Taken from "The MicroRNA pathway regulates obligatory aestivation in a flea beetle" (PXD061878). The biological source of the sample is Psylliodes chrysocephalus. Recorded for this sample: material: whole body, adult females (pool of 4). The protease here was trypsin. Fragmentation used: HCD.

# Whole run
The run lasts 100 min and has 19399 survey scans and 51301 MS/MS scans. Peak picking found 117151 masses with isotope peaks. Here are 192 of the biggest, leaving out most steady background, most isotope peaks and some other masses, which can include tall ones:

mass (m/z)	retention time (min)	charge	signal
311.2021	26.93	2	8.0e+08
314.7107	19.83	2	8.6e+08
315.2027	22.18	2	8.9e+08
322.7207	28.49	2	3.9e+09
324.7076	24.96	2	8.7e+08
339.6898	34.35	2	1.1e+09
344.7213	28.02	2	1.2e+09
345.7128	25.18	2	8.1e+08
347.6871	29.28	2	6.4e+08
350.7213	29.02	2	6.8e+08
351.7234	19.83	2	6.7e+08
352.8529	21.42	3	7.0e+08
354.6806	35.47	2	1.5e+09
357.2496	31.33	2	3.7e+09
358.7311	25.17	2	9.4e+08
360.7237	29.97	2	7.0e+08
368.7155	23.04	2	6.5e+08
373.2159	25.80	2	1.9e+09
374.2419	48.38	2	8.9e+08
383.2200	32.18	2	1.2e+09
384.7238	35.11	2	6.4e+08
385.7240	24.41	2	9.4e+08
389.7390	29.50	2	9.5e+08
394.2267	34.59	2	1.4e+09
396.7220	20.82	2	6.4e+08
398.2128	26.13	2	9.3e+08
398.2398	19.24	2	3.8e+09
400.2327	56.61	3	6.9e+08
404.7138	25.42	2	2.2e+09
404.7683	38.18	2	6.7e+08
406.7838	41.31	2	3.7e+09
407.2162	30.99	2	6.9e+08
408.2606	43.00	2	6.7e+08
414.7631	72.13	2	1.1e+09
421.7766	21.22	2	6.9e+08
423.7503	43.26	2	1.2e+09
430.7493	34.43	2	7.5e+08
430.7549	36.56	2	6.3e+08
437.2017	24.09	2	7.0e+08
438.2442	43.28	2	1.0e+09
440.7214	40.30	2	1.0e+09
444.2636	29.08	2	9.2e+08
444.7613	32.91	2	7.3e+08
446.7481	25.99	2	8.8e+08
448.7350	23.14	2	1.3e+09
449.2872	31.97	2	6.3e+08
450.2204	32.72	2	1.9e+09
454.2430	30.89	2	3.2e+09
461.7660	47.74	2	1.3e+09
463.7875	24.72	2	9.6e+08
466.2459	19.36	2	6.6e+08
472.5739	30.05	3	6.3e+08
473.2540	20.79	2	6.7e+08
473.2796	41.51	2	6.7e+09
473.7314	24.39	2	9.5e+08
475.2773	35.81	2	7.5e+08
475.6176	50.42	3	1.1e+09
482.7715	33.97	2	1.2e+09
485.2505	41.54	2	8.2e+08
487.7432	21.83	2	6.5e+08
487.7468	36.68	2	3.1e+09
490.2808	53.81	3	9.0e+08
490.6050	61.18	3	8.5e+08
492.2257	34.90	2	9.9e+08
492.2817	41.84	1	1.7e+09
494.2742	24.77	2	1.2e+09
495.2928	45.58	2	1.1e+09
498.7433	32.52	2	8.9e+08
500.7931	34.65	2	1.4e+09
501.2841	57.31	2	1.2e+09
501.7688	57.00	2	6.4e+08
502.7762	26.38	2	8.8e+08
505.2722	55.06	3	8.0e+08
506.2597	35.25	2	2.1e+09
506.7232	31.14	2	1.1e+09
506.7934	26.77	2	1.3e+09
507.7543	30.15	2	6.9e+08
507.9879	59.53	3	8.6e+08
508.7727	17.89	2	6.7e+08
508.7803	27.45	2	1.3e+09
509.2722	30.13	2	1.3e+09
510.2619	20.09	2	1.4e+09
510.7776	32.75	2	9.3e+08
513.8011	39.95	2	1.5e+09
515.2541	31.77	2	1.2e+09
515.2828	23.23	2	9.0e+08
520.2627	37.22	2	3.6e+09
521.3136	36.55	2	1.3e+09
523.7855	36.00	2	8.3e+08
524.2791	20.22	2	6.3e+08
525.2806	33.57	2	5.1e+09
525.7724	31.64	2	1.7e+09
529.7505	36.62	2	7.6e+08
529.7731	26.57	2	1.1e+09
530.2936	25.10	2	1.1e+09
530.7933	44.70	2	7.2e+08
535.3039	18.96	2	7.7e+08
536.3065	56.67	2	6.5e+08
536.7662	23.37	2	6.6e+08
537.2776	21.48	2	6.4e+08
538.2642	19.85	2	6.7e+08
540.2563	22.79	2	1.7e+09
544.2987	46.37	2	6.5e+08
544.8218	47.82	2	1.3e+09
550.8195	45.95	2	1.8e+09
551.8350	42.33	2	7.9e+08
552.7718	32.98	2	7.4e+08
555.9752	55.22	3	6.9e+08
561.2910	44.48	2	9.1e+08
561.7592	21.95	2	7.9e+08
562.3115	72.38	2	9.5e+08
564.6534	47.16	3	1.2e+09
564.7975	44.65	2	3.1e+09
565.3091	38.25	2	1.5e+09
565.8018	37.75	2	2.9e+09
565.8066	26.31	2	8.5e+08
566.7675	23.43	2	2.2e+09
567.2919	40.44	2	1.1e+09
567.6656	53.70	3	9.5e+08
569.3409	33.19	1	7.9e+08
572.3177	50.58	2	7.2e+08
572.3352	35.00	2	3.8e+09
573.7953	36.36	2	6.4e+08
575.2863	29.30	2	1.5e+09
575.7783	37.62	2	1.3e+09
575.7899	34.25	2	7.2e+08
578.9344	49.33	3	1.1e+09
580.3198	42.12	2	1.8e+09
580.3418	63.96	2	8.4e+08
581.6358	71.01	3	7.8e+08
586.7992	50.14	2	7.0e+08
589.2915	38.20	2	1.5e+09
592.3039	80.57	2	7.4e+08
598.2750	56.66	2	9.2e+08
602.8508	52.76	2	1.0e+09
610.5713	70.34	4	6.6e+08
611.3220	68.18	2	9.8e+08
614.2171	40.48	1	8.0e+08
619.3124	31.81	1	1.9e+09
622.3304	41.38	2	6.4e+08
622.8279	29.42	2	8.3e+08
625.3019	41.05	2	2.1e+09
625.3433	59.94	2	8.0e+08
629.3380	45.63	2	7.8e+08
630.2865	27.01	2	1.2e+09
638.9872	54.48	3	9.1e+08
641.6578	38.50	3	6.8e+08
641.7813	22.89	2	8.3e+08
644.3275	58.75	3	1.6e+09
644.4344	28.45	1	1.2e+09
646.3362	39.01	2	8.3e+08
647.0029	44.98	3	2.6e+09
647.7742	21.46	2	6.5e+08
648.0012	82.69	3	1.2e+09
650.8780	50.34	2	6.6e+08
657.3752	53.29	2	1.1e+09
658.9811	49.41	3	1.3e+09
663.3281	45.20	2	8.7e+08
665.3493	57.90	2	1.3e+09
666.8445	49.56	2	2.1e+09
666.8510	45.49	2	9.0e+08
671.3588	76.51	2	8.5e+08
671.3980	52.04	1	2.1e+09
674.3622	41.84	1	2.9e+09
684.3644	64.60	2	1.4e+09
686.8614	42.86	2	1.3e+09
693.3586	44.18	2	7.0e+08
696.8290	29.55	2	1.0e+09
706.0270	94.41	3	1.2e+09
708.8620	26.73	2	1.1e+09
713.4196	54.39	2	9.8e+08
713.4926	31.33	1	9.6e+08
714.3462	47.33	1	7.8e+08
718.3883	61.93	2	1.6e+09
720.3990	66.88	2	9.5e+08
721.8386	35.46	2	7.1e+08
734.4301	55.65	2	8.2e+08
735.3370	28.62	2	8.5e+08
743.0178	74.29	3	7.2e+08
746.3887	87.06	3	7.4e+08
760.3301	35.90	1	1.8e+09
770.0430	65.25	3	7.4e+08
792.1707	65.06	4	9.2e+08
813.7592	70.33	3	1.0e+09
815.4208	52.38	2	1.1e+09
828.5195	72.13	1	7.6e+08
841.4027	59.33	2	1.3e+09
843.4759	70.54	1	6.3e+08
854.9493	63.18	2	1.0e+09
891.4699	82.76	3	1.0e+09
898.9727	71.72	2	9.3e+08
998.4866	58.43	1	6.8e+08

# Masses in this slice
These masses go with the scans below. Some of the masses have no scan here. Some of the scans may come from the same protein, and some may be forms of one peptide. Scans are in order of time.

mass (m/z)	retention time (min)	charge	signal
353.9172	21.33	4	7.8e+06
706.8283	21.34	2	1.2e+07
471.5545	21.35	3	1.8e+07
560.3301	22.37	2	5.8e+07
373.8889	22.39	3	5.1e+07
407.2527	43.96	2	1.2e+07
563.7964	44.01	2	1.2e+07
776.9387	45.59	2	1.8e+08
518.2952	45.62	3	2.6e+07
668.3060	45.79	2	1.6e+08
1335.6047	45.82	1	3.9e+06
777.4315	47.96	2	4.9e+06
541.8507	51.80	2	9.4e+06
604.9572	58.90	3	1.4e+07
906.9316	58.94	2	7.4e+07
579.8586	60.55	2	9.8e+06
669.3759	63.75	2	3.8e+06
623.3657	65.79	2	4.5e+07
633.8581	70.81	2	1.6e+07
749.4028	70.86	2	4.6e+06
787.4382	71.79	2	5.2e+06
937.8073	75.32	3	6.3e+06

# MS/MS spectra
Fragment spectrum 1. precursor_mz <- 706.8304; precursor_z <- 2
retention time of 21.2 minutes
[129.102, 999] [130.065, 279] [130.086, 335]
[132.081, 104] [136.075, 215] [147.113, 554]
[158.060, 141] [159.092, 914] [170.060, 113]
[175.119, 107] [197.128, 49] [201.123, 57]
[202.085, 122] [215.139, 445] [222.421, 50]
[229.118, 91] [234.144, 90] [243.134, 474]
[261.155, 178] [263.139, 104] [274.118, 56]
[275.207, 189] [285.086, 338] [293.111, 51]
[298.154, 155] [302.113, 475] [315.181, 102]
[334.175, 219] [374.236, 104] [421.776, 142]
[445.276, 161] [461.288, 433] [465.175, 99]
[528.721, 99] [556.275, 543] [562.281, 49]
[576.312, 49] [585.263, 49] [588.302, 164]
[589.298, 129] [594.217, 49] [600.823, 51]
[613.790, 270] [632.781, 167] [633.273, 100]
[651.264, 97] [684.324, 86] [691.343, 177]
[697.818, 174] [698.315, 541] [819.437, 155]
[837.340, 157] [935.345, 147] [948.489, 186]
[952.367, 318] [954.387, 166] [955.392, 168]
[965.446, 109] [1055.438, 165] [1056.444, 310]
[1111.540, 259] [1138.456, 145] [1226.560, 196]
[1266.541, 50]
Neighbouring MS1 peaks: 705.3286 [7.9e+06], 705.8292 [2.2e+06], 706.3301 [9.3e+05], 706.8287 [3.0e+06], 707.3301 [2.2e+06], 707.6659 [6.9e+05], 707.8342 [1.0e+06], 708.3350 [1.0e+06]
Marked peaks: 147.113 (y1), 275.207 (y2), 461.288 (y3), 576.312 (y4), 691.343 (y5), 819.437 (y6), 948.489 (y7), 1111.540 (y8), 556.275 (y8^2), 1226.560 (y9), 613.790 (y9^2), 302.113 (b2), 465.175 (b3), 594.217 (b4), 837.340 (b6), 952.367 (b7), 1138.456 (b8), 1266.541 (b9), 129.102 (y1-H2O), 130.086 (y1-NH3), 935.345 (b7-NH3), 274.118 (a2), 697.818 (precursor-H2O^2), 698.315 (precursor-NH3^2), 293.111 (internal-YE), 315.181 (internal-WK), 136.075 (imm Y), 159.092 (imm W)
Rank 1: WDYEKDDWKK 99%

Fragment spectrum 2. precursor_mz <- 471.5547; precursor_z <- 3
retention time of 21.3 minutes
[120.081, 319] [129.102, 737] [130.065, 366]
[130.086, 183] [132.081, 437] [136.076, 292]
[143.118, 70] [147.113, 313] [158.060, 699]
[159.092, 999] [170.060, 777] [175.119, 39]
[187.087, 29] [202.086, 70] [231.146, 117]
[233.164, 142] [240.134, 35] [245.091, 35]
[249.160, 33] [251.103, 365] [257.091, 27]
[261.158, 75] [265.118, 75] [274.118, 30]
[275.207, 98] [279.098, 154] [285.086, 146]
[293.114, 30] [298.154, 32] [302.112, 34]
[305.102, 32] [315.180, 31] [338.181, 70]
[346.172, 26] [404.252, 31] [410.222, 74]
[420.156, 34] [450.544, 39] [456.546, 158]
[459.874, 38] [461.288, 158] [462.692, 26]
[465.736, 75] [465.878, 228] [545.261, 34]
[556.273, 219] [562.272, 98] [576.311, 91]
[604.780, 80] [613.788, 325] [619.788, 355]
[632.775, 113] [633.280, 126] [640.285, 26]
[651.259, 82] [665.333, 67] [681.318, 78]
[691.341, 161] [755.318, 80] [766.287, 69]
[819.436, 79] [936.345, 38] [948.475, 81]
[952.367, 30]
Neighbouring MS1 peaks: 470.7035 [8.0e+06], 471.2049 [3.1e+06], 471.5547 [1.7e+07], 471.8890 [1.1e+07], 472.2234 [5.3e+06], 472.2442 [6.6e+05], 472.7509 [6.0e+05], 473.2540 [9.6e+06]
The same neutral mass as scan 1, in a different charge state and at about the same time. The peaks in common include that scan's y2, y3, y4, y5, y6, y7, y8^2 and y9^2.
Marked peaks: 147.113 (y1), 275.207 (y2), 461.288 (y3), 231.146 (y3^2), 576.311 (y4), 691.341 (y5), 346.172 (y5^2), 819.436 (y6), 410.222 (y6^2), 948.475 (y7), 556.273 (y8^2), 613.788 (y9^2), 302.112 (b2), 952.367 (b7), 129.102 (y1-H2O), 130.086 (y1-NH3), 465.736 (y7-H2O^2), 604.780 (y9-H2O^2), 274.118 (a2), 465.878 (precursor-NH3^3), 136.076 (imm Y), 159.092 (imm W)
Rank 1: WDYEKDDWKK 99%

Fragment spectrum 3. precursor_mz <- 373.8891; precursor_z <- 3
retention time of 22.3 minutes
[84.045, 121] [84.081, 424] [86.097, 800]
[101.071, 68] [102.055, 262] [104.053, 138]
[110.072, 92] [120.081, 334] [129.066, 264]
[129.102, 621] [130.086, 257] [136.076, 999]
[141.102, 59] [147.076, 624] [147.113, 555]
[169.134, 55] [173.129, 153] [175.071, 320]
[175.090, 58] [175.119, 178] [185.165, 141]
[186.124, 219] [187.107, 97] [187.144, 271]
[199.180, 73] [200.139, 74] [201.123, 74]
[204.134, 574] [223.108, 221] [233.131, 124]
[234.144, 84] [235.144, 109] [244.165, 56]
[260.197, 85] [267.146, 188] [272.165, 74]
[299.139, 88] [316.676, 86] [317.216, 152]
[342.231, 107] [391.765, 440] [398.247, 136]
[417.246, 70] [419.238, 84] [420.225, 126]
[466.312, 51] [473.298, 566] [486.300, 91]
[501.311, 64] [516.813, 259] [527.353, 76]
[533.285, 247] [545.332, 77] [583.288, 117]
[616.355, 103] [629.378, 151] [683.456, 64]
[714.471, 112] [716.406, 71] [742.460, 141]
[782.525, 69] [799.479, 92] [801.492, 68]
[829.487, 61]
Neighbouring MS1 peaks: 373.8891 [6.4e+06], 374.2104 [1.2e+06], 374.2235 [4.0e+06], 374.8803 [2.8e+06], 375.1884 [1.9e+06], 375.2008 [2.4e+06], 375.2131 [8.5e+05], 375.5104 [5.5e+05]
Marked peaks: 147.113 (y1), 204.134 (y2), 317.216 (y3), 527.353 (y5), 683.456 (y6), 342.231 (y6^2), 782.525 (y7), 391.765 (y7^2), 473.298 (y8^2), 516.813 (y9^2), 175.071 (b2), 129.102 (y1-H2O), 130.086 (y1-NH3), 186.124 (y2-H2O), 187.107 (y2-NH3), 147.076 (a2), 419.238 (internal-YVR), 466.312 (internal-VRPL), 84.081 (imm K-NH3), 86.097 (imm L/I), 136.076 (imm Y)
Rank 1: SSYVRPLIGK 99%

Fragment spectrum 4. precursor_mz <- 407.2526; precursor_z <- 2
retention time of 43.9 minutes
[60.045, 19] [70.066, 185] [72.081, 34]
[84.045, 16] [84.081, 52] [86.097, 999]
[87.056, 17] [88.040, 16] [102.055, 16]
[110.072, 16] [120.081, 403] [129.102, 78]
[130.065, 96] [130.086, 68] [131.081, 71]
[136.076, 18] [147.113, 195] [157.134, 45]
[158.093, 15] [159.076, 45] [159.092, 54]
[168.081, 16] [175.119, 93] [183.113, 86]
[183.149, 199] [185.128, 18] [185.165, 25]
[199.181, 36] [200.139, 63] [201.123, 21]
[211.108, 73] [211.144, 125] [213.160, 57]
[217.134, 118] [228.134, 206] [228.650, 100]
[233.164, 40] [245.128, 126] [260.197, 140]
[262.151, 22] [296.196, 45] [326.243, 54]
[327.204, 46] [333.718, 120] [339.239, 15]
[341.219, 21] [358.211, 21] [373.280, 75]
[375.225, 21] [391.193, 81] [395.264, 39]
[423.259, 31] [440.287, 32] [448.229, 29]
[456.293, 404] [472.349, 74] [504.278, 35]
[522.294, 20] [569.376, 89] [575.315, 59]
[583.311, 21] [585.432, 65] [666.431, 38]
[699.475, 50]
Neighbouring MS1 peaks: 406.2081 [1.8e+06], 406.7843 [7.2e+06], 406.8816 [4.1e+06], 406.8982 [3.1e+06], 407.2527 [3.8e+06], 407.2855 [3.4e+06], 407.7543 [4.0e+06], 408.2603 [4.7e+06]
Marked peaks: 175.119 (y1), 456.293 (y4), 228.650 (y4^2), 569.376 (y5), 666.431 (y6), 333.718 (y6^2), 245.128 (b2), 358.211 (b3), 158.093 (y1-NH3), 217.134 (a2), 157.134 (internal-AI-CO), 183.149 (internal-PL-CO), 185.128 (internal-AI), 211.144 (internal-PL), 395.264 (internal-LPAI), 70.066 (imm P), 86.097 (imm L/I), 120.081 (imm F)
Rank 1: FPLPAIR 75%; else something unlisted 25%

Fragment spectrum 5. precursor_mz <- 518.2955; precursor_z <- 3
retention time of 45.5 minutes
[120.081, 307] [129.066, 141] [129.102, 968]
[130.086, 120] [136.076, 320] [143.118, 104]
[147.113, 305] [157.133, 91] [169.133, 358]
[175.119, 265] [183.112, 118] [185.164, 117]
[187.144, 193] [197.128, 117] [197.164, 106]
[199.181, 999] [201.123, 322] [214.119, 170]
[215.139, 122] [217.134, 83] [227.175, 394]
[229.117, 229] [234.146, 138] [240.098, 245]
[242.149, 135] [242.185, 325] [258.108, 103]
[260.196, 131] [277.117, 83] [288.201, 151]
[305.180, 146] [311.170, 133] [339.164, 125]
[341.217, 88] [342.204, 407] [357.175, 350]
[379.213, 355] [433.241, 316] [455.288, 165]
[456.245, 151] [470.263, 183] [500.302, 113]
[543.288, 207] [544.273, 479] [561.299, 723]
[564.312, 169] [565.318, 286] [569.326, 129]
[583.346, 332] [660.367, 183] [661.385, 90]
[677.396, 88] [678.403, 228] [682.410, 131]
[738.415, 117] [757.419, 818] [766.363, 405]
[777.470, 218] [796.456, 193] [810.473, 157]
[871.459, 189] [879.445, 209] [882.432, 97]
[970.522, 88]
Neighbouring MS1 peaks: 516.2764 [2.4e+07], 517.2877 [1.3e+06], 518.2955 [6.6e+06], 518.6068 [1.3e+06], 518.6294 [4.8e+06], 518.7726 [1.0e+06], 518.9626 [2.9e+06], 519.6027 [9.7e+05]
Marked peaks: 147.113 (y1), 234.146 (y2), 305.180 (y3), 433.241 (y5), 561.299 (y6), 660.367 (y7), 757.419 (y8), 379.213 (y8^2), 871.459 (y9), 970.522 (y10), 227.175 (b2), 342.204 (b3), 455.288 (b4), 583.346 (b5), 682.410 (b6), 796.456 (b7), 129.102 (y1-H2O), 130.086 (y1-NH3), 543.288 (y6-H2O), 544.273 (y6-NH3), 199.181 (a2), 129.066 (internal-GA), 169.133 (internal-PV-CO), 197.128 (internal-PV), 201.123 (internal-ID-CO), 214.119 (internal-VN), 229.117 (internal-ID), 242.149 (internal-LQ), 311.170 (internal-VNP), 341.217 (internal-LQV), 357.175 (internal-DLQ), 456.245 (internal-DLQV), 470.263 (internal-IDLQ)
Rank 1: IIDLQVNPVQGAASK 99%

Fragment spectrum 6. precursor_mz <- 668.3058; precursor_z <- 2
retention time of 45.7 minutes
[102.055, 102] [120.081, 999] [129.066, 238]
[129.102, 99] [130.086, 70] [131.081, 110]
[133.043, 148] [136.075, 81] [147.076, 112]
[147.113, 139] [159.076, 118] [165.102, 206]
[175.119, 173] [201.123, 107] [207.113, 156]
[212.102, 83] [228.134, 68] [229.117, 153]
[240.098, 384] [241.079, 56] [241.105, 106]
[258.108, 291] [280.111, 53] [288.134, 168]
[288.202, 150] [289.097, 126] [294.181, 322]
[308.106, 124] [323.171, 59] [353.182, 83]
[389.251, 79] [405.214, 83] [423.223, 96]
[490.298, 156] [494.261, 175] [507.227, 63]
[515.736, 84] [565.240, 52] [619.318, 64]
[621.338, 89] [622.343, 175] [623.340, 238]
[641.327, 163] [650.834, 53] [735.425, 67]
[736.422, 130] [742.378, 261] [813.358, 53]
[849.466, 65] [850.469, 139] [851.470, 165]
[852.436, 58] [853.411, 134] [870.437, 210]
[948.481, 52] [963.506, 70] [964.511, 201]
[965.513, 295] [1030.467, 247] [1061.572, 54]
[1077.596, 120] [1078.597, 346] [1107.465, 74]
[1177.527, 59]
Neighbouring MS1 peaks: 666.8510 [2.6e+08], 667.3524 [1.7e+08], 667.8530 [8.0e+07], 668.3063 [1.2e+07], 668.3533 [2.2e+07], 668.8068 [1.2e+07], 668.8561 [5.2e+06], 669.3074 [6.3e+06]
Marked peaks: 147.113 (y1), 294.181 (y2), 423.223 (y3), 494.261 (y4), 641.327 (y5), 742.378 (y6), 870.437 (y7), 1030.467 (y8), 515.736 (y8^2), 1177.527 (y9), 159.076 (b2), 129.102 (y1-H2O), 130.086 (y1-NH3), 405.214 (y3-H2O), 853.411 (y7-NH3), 507.227 (y8-NH3^2), 288.134 (b3-H2O), 131.081 (a2), 102.055 (imm E), 120.081 (imm F), 133.043 (imm C(cam))
Rank 1: ASFC[Carbamidomethyl]QTFAEFK 99%

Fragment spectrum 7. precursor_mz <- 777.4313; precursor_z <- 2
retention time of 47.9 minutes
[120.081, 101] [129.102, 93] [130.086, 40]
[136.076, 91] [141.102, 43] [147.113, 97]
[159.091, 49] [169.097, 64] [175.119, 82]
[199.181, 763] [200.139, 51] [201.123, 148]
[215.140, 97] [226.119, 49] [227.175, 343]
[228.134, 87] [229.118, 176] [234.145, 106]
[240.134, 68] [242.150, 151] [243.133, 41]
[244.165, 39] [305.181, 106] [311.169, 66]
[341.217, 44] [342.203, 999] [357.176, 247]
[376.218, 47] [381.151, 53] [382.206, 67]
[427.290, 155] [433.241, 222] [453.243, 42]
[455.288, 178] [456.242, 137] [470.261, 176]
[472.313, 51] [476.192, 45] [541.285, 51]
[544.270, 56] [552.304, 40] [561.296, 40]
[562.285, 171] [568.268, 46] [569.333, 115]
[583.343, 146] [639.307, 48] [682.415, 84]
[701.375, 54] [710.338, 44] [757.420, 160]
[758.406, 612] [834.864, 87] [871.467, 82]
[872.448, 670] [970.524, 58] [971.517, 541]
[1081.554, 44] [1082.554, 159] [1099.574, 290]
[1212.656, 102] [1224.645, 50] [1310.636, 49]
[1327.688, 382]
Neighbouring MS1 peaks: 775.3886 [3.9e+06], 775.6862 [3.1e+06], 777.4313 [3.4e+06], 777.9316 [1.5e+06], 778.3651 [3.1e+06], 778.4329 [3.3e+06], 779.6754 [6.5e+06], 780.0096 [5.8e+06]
Compared with scan 5, the neutral mass is about 0.98 Da heavier. The peaks in common include that scan's b3, b4, b5, b6, y1, y2, y3 and y5. Shifted by that mass: that scan's y6 to 562.285, y8 to 758.406, y9 to 872.448, y10 to 971.517.
Marked peaks: 147.113 (y1), 234.145 (y2), 305.181 (y3), 376.218 (y4), 433.241 (y5), 562.285 (y6), 758.406 (y8), 872.448 (y9), 971.517 (y10), 1099.574 (y11), 1212.656 (y12), 1327.688 (y13), 227.175 (b2), 342.203 (b3), 455.288 (b4), 583.343 (b5), 682.415 (b6), 129.102 (y1-H2O), 130.086 (y1-NH3), 544.270 (y6-H2O), 1081.554 (y11-H2O), 1082.554 (y11-NH3), 541.285 (y11-H2O^2), 199.181 (a2), 427.290 (a4), 200.139 (internal-QV-CO), 201.123 (internal-ID-CO), 228.134 (internal-QV), 229.118 (internal-ID), 242.150 (internal-LQ), 311.169 (internal-VNP), 341.217 (internal-LQV), 357.176 (internal-DLQ), 470.261 (internal-IDLQ)
Rank 1: IIDLQVNPVQ[Deamidated]GAASK 95%

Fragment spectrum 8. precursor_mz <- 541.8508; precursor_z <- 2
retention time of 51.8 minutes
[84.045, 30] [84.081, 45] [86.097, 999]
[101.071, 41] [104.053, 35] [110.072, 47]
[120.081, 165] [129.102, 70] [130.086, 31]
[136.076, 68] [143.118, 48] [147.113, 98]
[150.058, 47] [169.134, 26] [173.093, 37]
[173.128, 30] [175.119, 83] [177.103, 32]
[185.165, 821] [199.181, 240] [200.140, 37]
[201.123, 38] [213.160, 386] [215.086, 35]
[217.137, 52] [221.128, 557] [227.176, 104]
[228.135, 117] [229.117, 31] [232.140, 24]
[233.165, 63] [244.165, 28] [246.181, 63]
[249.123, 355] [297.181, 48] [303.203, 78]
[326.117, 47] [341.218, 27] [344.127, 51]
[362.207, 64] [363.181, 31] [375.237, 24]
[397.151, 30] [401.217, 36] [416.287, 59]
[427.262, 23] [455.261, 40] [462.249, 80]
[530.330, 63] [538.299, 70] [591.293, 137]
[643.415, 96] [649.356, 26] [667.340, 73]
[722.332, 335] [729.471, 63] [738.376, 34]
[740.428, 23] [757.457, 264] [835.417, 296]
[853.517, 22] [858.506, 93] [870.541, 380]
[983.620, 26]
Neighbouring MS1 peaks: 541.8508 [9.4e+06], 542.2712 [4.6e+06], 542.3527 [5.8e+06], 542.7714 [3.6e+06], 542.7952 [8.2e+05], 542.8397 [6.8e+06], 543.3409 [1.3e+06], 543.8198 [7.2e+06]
Marked peaks: 147.113 (y1), 246.181 (y2), 303.203 (y3), 416.287 (y4), 530.330 (y5), 643.415 (y6), 757.457 (y7), 870.541 (y8), 983.620 (y9), 213.160 (b2), 129.102 (y1-H2O), 130.086 (y1-NH3), 740.428 (y7-NH3), 853.517 (y8-NH3), 427.262 (y8-NH3^2), 185.165 (a2), 199.181 (internal-II-CO), 200.140 (internal-IN-CO), 227.176 (internal-II), 228.135 (internal-IN), 341.218 (internal-IIN), 455.261 (internal-INLN), 84.081 (imm K-NH3), 86.097 (imm L/I)
Rank 1: VIINLNIGVK 99%
Likely also present: TFIMEVMGR [z=2] - 175.119 (y1), 232.140 (y2), 249.123 (b2), 362.207 (b3), 363.181 (y3), 462.249 (y4), 591.293 (y5), 722.332 (y6), 835.417 (y7)

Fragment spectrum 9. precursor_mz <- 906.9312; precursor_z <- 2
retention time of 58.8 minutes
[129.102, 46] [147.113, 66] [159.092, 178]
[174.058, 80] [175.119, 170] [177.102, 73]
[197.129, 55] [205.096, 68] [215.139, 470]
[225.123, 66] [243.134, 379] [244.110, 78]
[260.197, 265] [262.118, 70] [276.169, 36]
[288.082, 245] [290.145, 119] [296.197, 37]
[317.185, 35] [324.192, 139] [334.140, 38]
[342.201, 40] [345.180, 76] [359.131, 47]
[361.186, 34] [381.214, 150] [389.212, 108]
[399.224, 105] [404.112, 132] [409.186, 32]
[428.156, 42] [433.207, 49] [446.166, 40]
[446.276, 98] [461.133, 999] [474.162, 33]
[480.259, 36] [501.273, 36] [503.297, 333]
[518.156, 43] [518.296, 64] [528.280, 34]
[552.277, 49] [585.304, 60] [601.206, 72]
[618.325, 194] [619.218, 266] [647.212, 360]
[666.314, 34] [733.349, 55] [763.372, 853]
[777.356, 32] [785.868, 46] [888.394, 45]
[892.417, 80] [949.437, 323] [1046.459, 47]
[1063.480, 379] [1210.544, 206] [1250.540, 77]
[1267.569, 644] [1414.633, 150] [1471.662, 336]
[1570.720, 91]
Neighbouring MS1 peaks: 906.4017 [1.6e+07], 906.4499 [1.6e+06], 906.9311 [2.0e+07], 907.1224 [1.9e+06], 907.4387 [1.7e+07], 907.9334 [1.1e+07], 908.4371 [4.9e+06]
Marked peaks: 175.119 (y1), 290.145 (y2), 389.212 (y3), 552.277 (y4), 666.314 (y5), 763.372 (y6), 892.417 (y7), 949.437 (y8), 1063.480 (y9), 1210.544 (y10), 1267.569 (y11), 1414.633 (y12), 1471.662 (y13), 1570.720 (y14), 785.868 (y14^2), 243.134 (b2), 342.201 (b3), 399.224 (b4), 1046.459 (y9-NH3), 1250.540 (y11-NH3), 777.356 (y14-NH3^2), 225.123 (b2-H2O), 324.192 (b3-H2O), 381.214 (b4-H2O), 528.280 (b5-H2O), 585.304 (b6-H2O), 215.139 (a2), 177.102 (internal-GF-CO), 205.096 (internal-GF), 262.118 (internal-FN), 361.186 (internal-VGFG), 409.186 (internal-GFGF)
Rank 1: EIVGFGFNGEPNYVDR 99%

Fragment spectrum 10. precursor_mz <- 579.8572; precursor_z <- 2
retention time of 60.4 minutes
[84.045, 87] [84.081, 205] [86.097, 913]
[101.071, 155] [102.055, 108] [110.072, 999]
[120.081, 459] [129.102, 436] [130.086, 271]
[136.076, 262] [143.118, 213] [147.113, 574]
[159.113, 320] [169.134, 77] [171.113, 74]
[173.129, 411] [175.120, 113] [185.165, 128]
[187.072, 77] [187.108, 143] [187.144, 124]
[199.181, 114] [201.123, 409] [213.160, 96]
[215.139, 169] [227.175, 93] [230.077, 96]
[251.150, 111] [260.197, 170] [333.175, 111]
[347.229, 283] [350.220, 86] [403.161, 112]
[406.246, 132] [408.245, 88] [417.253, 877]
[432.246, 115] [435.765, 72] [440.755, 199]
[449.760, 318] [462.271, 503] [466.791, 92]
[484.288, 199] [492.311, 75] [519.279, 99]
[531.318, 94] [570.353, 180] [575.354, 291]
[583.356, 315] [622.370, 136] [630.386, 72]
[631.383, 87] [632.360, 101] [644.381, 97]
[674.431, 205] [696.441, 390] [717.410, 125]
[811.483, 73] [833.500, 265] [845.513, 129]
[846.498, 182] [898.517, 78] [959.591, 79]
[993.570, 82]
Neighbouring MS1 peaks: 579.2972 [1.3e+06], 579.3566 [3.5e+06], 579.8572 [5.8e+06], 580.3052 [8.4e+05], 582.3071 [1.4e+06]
Marked peaks: 147.113 (y1), 260.197 (y2), 347.229 (y3), 631.383 (y6), 845.513 (y8), 201.123 (b2), 129.102 (y1-H2O), 130.086 (y1-NH3), 173.129 (a2), 84.081 (imm K-NH3), 86.097 (imm L/I)
Rank 1: SLITILNGSLK 99%

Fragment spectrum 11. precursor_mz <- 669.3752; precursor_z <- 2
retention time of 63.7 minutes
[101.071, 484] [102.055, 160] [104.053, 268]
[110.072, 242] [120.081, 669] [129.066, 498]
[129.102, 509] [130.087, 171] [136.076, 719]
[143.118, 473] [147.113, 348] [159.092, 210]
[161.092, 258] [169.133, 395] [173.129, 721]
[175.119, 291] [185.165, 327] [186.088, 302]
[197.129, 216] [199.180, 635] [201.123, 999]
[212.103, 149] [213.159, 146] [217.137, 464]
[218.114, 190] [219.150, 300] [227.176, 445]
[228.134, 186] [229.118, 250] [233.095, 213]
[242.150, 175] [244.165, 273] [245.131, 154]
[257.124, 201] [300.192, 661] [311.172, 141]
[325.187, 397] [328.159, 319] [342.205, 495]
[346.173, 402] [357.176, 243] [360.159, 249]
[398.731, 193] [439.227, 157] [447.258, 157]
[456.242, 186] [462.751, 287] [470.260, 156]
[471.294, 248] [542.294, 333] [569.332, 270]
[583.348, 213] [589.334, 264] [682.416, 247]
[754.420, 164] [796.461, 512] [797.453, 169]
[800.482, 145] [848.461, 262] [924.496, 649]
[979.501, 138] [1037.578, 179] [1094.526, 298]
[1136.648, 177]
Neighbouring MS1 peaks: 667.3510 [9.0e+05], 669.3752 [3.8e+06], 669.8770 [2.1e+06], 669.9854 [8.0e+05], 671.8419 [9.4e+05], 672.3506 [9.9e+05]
Relative to scan 5, this peptide measures about 215.13 Da lighter. Recurring here: scan 5's b2, b3, b5, b6 and b7. Shifted by that mass: scan 5's y5 to 218.114 (y3 here), y6 to 346.173 (y4 here), y8 to 542.294 (y6 here).
Marked peaks: 161.092 (y2), 218.114 (y3), 346.173 (y4), 542.294 (y6), 227.176 (b2), 342.205 (b3), 583.348 (b5), 682.416 (b6), 796.461 (b7), 199.180 (a2), 257.124 (internal-QGA), 311.172 (internal-VNP), 325.187 (internal-PVQ), 357.176 (internal-DLQ), 439.227 (internal-QVNP), 470.260 (internal-IDLQ), 101.071 (imm Q)
Rank 1: IIDLQVNPVQGAA 99%

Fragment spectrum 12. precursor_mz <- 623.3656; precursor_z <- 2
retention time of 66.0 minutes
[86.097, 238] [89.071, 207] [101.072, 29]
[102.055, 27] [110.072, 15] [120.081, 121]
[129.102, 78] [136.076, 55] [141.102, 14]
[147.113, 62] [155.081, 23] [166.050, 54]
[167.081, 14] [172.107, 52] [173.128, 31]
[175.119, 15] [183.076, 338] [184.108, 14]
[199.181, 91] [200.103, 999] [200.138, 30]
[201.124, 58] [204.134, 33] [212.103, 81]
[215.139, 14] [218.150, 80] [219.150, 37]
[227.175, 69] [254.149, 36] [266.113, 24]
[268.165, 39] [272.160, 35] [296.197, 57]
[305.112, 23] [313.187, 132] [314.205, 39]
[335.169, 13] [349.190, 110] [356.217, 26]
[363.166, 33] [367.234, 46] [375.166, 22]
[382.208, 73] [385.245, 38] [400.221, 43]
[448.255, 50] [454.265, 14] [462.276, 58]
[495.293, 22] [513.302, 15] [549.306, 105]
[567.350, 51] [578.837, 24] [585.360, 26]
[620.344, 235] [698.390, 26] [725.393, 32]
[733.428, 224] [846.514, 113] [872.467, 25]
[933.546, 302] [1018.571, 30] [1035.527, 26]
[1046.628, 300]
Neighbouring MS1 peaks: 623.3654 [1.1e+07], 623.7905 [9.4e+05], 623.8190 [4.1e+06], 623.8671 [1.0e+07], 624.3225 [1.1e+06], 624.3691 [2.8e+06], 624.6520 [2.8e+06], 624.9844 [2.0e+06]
Marked peaks: 147.113 (y1), 218.150 (y2), 349.190 (y3), 462.276 (y4), 549.306 (y5), 620.344 (y6), 733.428 (y7), 846.514 (y8), 933.546 (y9), 1046.628 (y10), 200.103 (b2), 313.187 (b3), 400.221 (b4), 513.302 (b5), 129.102 (y1-H2O), 200.138 (y2-H2O), 201.124 (y2-NH3), 578.837 (y11-H2O^2), 183.076 (b2-NH3), 382.208 (b4-H2O), 495.293 (b5-H2O), 172.107 (a2), 199.181 (internal-LI-CO), 227.175 (internal-LI), 254.149 (internal-IAS-H2O), 272.160 (internal-IAS), 296.197 (internal-LSL-H2O), 314.205 (internal-LSL), 385.245 (internal-SLIA), 86.097 (imm L/I), 101.072 (imm Q)
Rank 1: AQLSLIASLMAK 99%

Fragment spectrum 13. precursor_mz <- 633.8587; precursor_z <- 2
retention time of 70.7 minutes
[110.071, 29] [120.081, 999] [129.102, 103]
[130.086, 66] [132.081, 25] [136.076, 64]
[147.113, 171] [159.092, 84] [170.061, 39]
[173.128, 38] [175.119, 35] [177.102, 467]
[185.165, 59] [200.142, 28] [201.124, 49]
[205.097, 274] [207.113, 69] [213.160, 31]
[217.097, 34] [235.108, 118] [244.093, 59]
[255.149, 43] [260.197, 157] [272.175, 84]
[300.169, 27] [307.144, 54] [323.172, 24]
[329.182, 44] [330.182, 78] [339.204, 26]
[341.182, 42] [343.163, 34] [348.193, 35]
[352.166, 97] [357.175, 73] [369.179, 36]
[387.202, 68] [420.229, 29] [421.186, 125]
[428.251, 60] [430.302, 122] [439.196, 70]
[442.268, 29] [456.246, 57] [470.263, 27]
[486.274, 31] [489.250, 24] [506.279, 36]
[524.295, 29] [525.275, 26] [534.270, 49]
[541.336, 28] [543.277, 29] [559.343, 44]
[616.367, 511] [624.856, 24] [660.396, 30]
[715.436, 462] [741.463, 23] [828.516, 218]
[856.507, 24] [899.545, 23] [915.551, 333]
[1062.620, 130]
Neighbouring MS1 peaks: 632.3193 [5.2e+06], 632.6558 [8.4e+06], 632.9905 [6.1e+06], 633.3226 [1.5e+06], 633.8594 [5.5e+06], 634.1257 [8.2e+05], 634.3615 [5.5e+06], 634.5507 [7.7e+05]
Marked peaks: 147.113 (y1), 260.197 (y2), 430.302 (y4), 559.343 (y5), 616.367 (y6), 715.436 (y7), 828.516 (y8), 915.551 (y9), 1062.620 (y10), 205.097 (b2), 352.166 (b3), 439.196 (b4), 129.102 (y1-H2O), 130.086 (y1-NH3), 541.336 (y5-H2O), 421.186 (b4-H2O), 534.270 (b5-H2O), 177.102 (a2), 624.856 (precursor-H2O^2), 173.128 (internal-SL-CO), 185.165 (internal-LV-CO), 201.124 (internal-SL), 207.113 (internal-FS-CO), 213.160 (internal-LV), 217.097 (internal-FS-H2O), 235.108 (internal-FS), 244.093 (internal-GEG), 330.182 (internal-FSL-H2O), 343.163 (internal-VGEG), 348.193 (internal-FSL), 357.175 (internal-GEGI), 120.081 (imm F)
Rank 1: GFFSLVGEGIIK 99%

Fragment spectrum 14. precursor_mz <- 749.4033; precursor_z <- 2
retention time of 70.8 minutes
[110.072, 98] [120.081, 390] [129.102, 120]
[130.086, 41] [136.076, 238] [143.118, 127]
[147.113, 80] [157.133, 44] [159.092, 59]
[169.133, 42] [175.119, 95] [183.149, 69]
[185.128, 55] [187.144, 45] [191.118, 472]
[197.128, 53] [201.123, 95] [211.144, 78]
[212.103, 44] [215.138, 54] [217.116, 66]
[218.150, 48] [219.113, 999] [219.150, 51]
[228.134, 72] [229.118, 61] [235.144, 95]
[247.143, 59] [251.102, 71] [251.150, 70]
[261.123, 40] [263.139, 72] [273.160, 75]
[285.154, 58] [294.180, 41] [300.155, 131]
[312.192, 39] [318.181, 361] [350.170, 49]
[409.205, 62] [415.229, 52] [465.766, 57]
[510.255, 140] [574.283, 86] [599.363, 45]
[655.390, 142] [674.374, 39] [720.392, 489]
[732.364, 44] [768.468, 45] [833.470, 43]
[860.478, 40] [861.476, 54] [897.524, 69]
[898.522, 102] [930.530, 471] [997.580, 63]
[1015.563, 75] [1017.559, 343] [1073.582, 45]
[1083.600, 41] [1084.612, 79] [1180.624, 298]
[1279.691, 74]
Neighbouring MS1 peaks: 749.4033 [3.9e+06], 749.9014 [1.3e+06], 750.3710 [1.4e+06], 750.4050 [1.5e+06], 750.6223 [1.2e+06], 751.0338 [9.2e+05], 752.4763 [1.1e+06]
Marked peaks: 147.113 (y1), 409.205 (y3), 510.255 (y4), 720.392 (y6), 833.470 (y7), 930.530 (y8), 465.766 (y8^2), 1017.559 (y9), 1180.624 (y10), 1279.691 (y11), 219.113 (b2), 318.181 (b3), 129.102 (y1-H2O), 130.086 (y1-NH3), 191.118 (a2), 183.149 (internal-PL-CO), 187.144 (internal-IT-CO), 197.128 (internal-IT-H2O), 211.144 (internal-PL), 215.138 (internal-IT), 219.150 (internal-FV-CO), 235.144 (internal-VY-CO), 247.143 (internal-FV), 251.102 (internal-YS), 263.139 (internal-VY), 294.180 (internal-PIT-H2O), 312.192 (internal-PIT), 350.170 (internal-VYS), 574.283 (internal-PITFD), 120.081 (imm F), 136.076 (imm Y)
Rank 1: AFVYSPLPITFDK 99%

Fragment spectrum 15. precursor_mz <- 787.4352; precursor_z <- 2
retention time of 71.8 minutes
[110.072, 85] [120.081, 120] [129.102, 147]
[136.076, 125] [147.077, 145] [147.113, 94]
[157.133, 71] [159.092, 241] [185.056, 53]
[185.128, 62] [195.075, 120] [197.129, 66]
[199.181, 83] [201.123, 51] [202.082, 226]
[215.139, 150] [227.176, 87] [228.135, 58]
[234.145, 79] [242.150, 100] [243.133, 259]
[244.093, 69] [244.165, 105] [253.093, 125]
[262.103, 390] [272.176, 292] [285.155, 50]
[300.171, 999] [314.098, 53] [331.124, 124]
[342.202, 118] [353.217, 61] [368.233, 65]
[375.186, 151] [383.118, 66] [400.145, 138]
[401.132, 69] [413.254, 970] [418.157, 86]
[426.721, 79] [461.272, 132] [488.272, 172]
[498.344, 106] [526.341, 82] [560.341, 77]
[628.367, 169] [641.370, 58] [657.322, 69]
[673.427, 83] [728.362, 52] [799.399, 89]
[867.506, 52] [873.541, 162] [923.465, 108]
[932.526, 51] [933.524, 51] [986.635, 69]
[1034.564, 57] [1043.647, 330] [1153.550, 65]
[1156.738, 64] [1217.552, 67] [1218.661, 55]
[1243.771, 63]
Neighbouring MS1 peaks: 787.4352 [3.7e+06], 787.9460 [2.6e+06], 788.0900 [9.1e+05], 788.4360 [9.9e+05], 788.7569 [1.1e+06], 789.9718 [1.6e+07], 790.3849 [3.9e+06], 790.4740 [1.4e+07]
Marked peaks: 147.113 (y1), 234.145 (y2), 461.272 (y4), 560.341 (y5), 673.427 (y6), 873.541 (y8), 1043.647 (y10), 1156.738 (y11), 1243.771 (y12), 202.082 (b2), 331.124 (b3), 418.157 (b4), 129.102 (y1-H2O), 185.056 (b2-NH3), 314.098 (b3-NH3), 400.145 (b4-H2O), 401.132 (b4-NH3)
Rank 1: SNESIGLSILVNISK 90%

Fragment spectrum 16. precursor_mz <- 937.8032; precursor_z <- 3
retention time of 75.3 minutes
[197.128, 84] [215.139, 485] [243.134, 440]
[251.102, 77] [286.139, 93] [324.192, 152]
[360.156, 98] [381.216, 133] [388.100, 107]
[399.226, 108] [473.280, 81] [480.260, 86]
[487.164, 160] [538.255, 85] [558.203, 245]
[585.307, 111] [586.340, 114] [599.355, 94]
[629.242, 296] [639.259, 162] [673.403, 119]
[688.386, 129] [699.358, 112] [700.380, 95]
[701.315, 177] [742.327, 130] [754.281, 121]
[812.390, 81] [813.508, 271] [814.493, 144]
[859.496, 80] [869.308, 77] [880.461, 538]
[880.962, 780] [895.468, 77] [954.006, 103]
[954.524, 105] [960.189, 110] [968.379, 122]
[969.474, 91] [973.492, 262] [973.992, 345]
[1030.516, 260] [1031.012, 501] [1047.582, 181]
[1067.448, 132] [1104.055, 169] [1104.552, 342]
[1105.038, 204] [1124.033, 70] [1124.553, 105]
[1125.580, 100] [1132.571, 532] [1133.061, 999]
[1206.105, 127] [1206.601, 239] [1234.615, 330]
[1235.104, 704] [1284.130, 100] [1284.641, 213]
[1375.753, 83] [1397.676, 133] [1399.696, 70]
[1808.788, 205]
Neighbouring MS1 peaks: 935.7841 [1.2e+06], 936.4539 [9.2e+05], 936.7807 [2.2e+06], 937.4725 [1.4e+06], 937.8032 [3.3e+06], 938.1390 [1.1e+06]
Marked peaks: 813.508 (y7), 586.340 (y10^2), 880.461 (y15^2), 973.492 (y17^2), 1031.012 (y18^2), 1104.552 (y19^2), 1133.061 (y20^2), 1206.601 (y21^2), 1235.104 (y22^2), 1284.641 (y23^2), 243.134 (b2), 399.226 (b4), 1124.033 (y20-H2O^2), 1124.553 (y20-NH3^2), 324.192 (b3-H2O), 381.216 (b4-H2O), 585.307 (b6-H2O), 215.139 (a2), 360.156 (internal-DFP), 880.962 (y15^2 iso1), 973.992 (y17^2 iso1)
Rank 1: EIVGFGFN[Deamidated]GEPNYVDRSDFPLPAIR as its M+1 isotope 70%; else EIVGFGFNGEPN[Deamidated]YVDRSDFPLPAIR as its M+1 isotope 15%; else EIVGFGFNGEPNYVDRSDFPLPAIR as its M+2 isotope 5%
A deamidated peptide is hard to tell from a heavier isotope of the unmodified one.

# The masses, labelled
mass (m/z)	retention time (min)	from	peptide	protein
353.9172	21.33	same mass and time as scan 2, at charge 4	WDYEKDDWKK	Cytochrome c oxidase subunit 4 (A0A9P0D333)
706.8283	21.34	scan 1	WDYEKDDWKK	Cytochrome c oxidase subunit 4 (A0A9P0D333)
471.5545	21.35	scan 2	WDYEKDDWKK	Cytochrome c oxidase subunit 4 (A0A9P0D333)
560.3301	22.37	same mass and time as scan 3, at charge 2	SSYVRPLIGK	Cytochrome c oxidase subunit 4 (A0A9P0D333)
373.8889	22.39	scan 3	SSYVRPLIGK	Cytochrome c oxidase subunit 4 (A0A9P0D333)
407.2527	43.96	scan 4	FPLPAIR (uncertain)	Cytochrome c oxidase subunit 4 (A0A9P0D333), if the peptide is right
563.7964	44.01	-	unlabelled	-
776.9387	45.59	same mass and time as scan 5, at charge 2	IIDLQVNPVQGAASK	Cytochrome c oxidase subunit 4 (A0A9P0D333)
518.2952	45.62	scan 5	IIDLQVNPVQGAASK	Cytochrome c oxidase subunit 4 (A0A9P0D333)
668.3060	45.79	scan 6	ASFC[Carbamidomethyl]QTFAEFK	Cytochrome c oxidase subunit 4 (A0A9P0D333)
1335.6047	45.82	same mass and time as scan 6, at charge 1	ASFC[Carbamidomethyl]QTFAEFK	Cytochrome c oxidase subunit 4 (A0A9P0D333)
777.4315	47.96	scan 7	IIDLQVNPVQ[Deamidated]GAASK	Cytochrome c oxidase subunit 4 (A0A9P0D333)
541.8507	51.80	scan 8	VIINLNIGVK	Uncharacterized protein (A0A9P0DBL2)
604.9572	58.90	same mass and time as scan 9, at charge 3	EIVGFGFNGEPNYVDR	Cytochrome c oxidase subunit 4 (A0A9P0D333)
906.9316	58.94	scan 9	EIVGFGFNGEPNYVDR	Cytochrome c oxidase subunit 4 (A0A9P0D333)
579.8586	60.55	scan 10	SLITILNGSLK	Uncharacterized protein (A0A9P0DBL2)
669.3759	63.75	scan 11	IIDLQVNPVQGAA	Cytochrome c oxidase subunit 4 (A0A9P0D333)
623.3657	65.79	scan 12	AQLSLIASLMAK	Uncharacterized protein (A0A9P0DBL2)
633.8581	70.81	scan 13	GFFSLVGEGIIK	Uncharacterized protein (A0A9P0DBL2)
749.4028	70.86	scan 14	AFVYSPLPITFDK	Cytochrome c oxidase subunit 4 (A0A9P0D333)
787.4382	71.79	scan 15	SNESIGLSILVNISK	Uncharacterized protein (A0A9P0DBL2)
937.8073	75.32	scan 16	EIVGFGFN[Deamidated]GEPNYVDRSDFPLPAIR as its M+1 isotope (uncertain)	Cytochrome c oxidase subunit 4 (A0A9P0D333)

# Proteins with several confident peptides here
- Scans 1, 2, 3, 5, 6, 7, 9, 11, 14 and 16: 8 peptides of Cytochrome c oxidase subunit 4 (PSYICH_LOCUS10883, A0A9P0D333). These scans cover residues 27-36, 38-62, 95-105, 134-146 and 156-180 of its 180 residues. Scan 4 may belong here too.
- Scans 8, 10, 12, 13 and 15: 5 peptides of Uncharacterized protein (PSYICH_LOCUS15704, A0A9P0DBL2). These scans cover residues 152-161, 170-181 and 192-229 of its 1068 residues.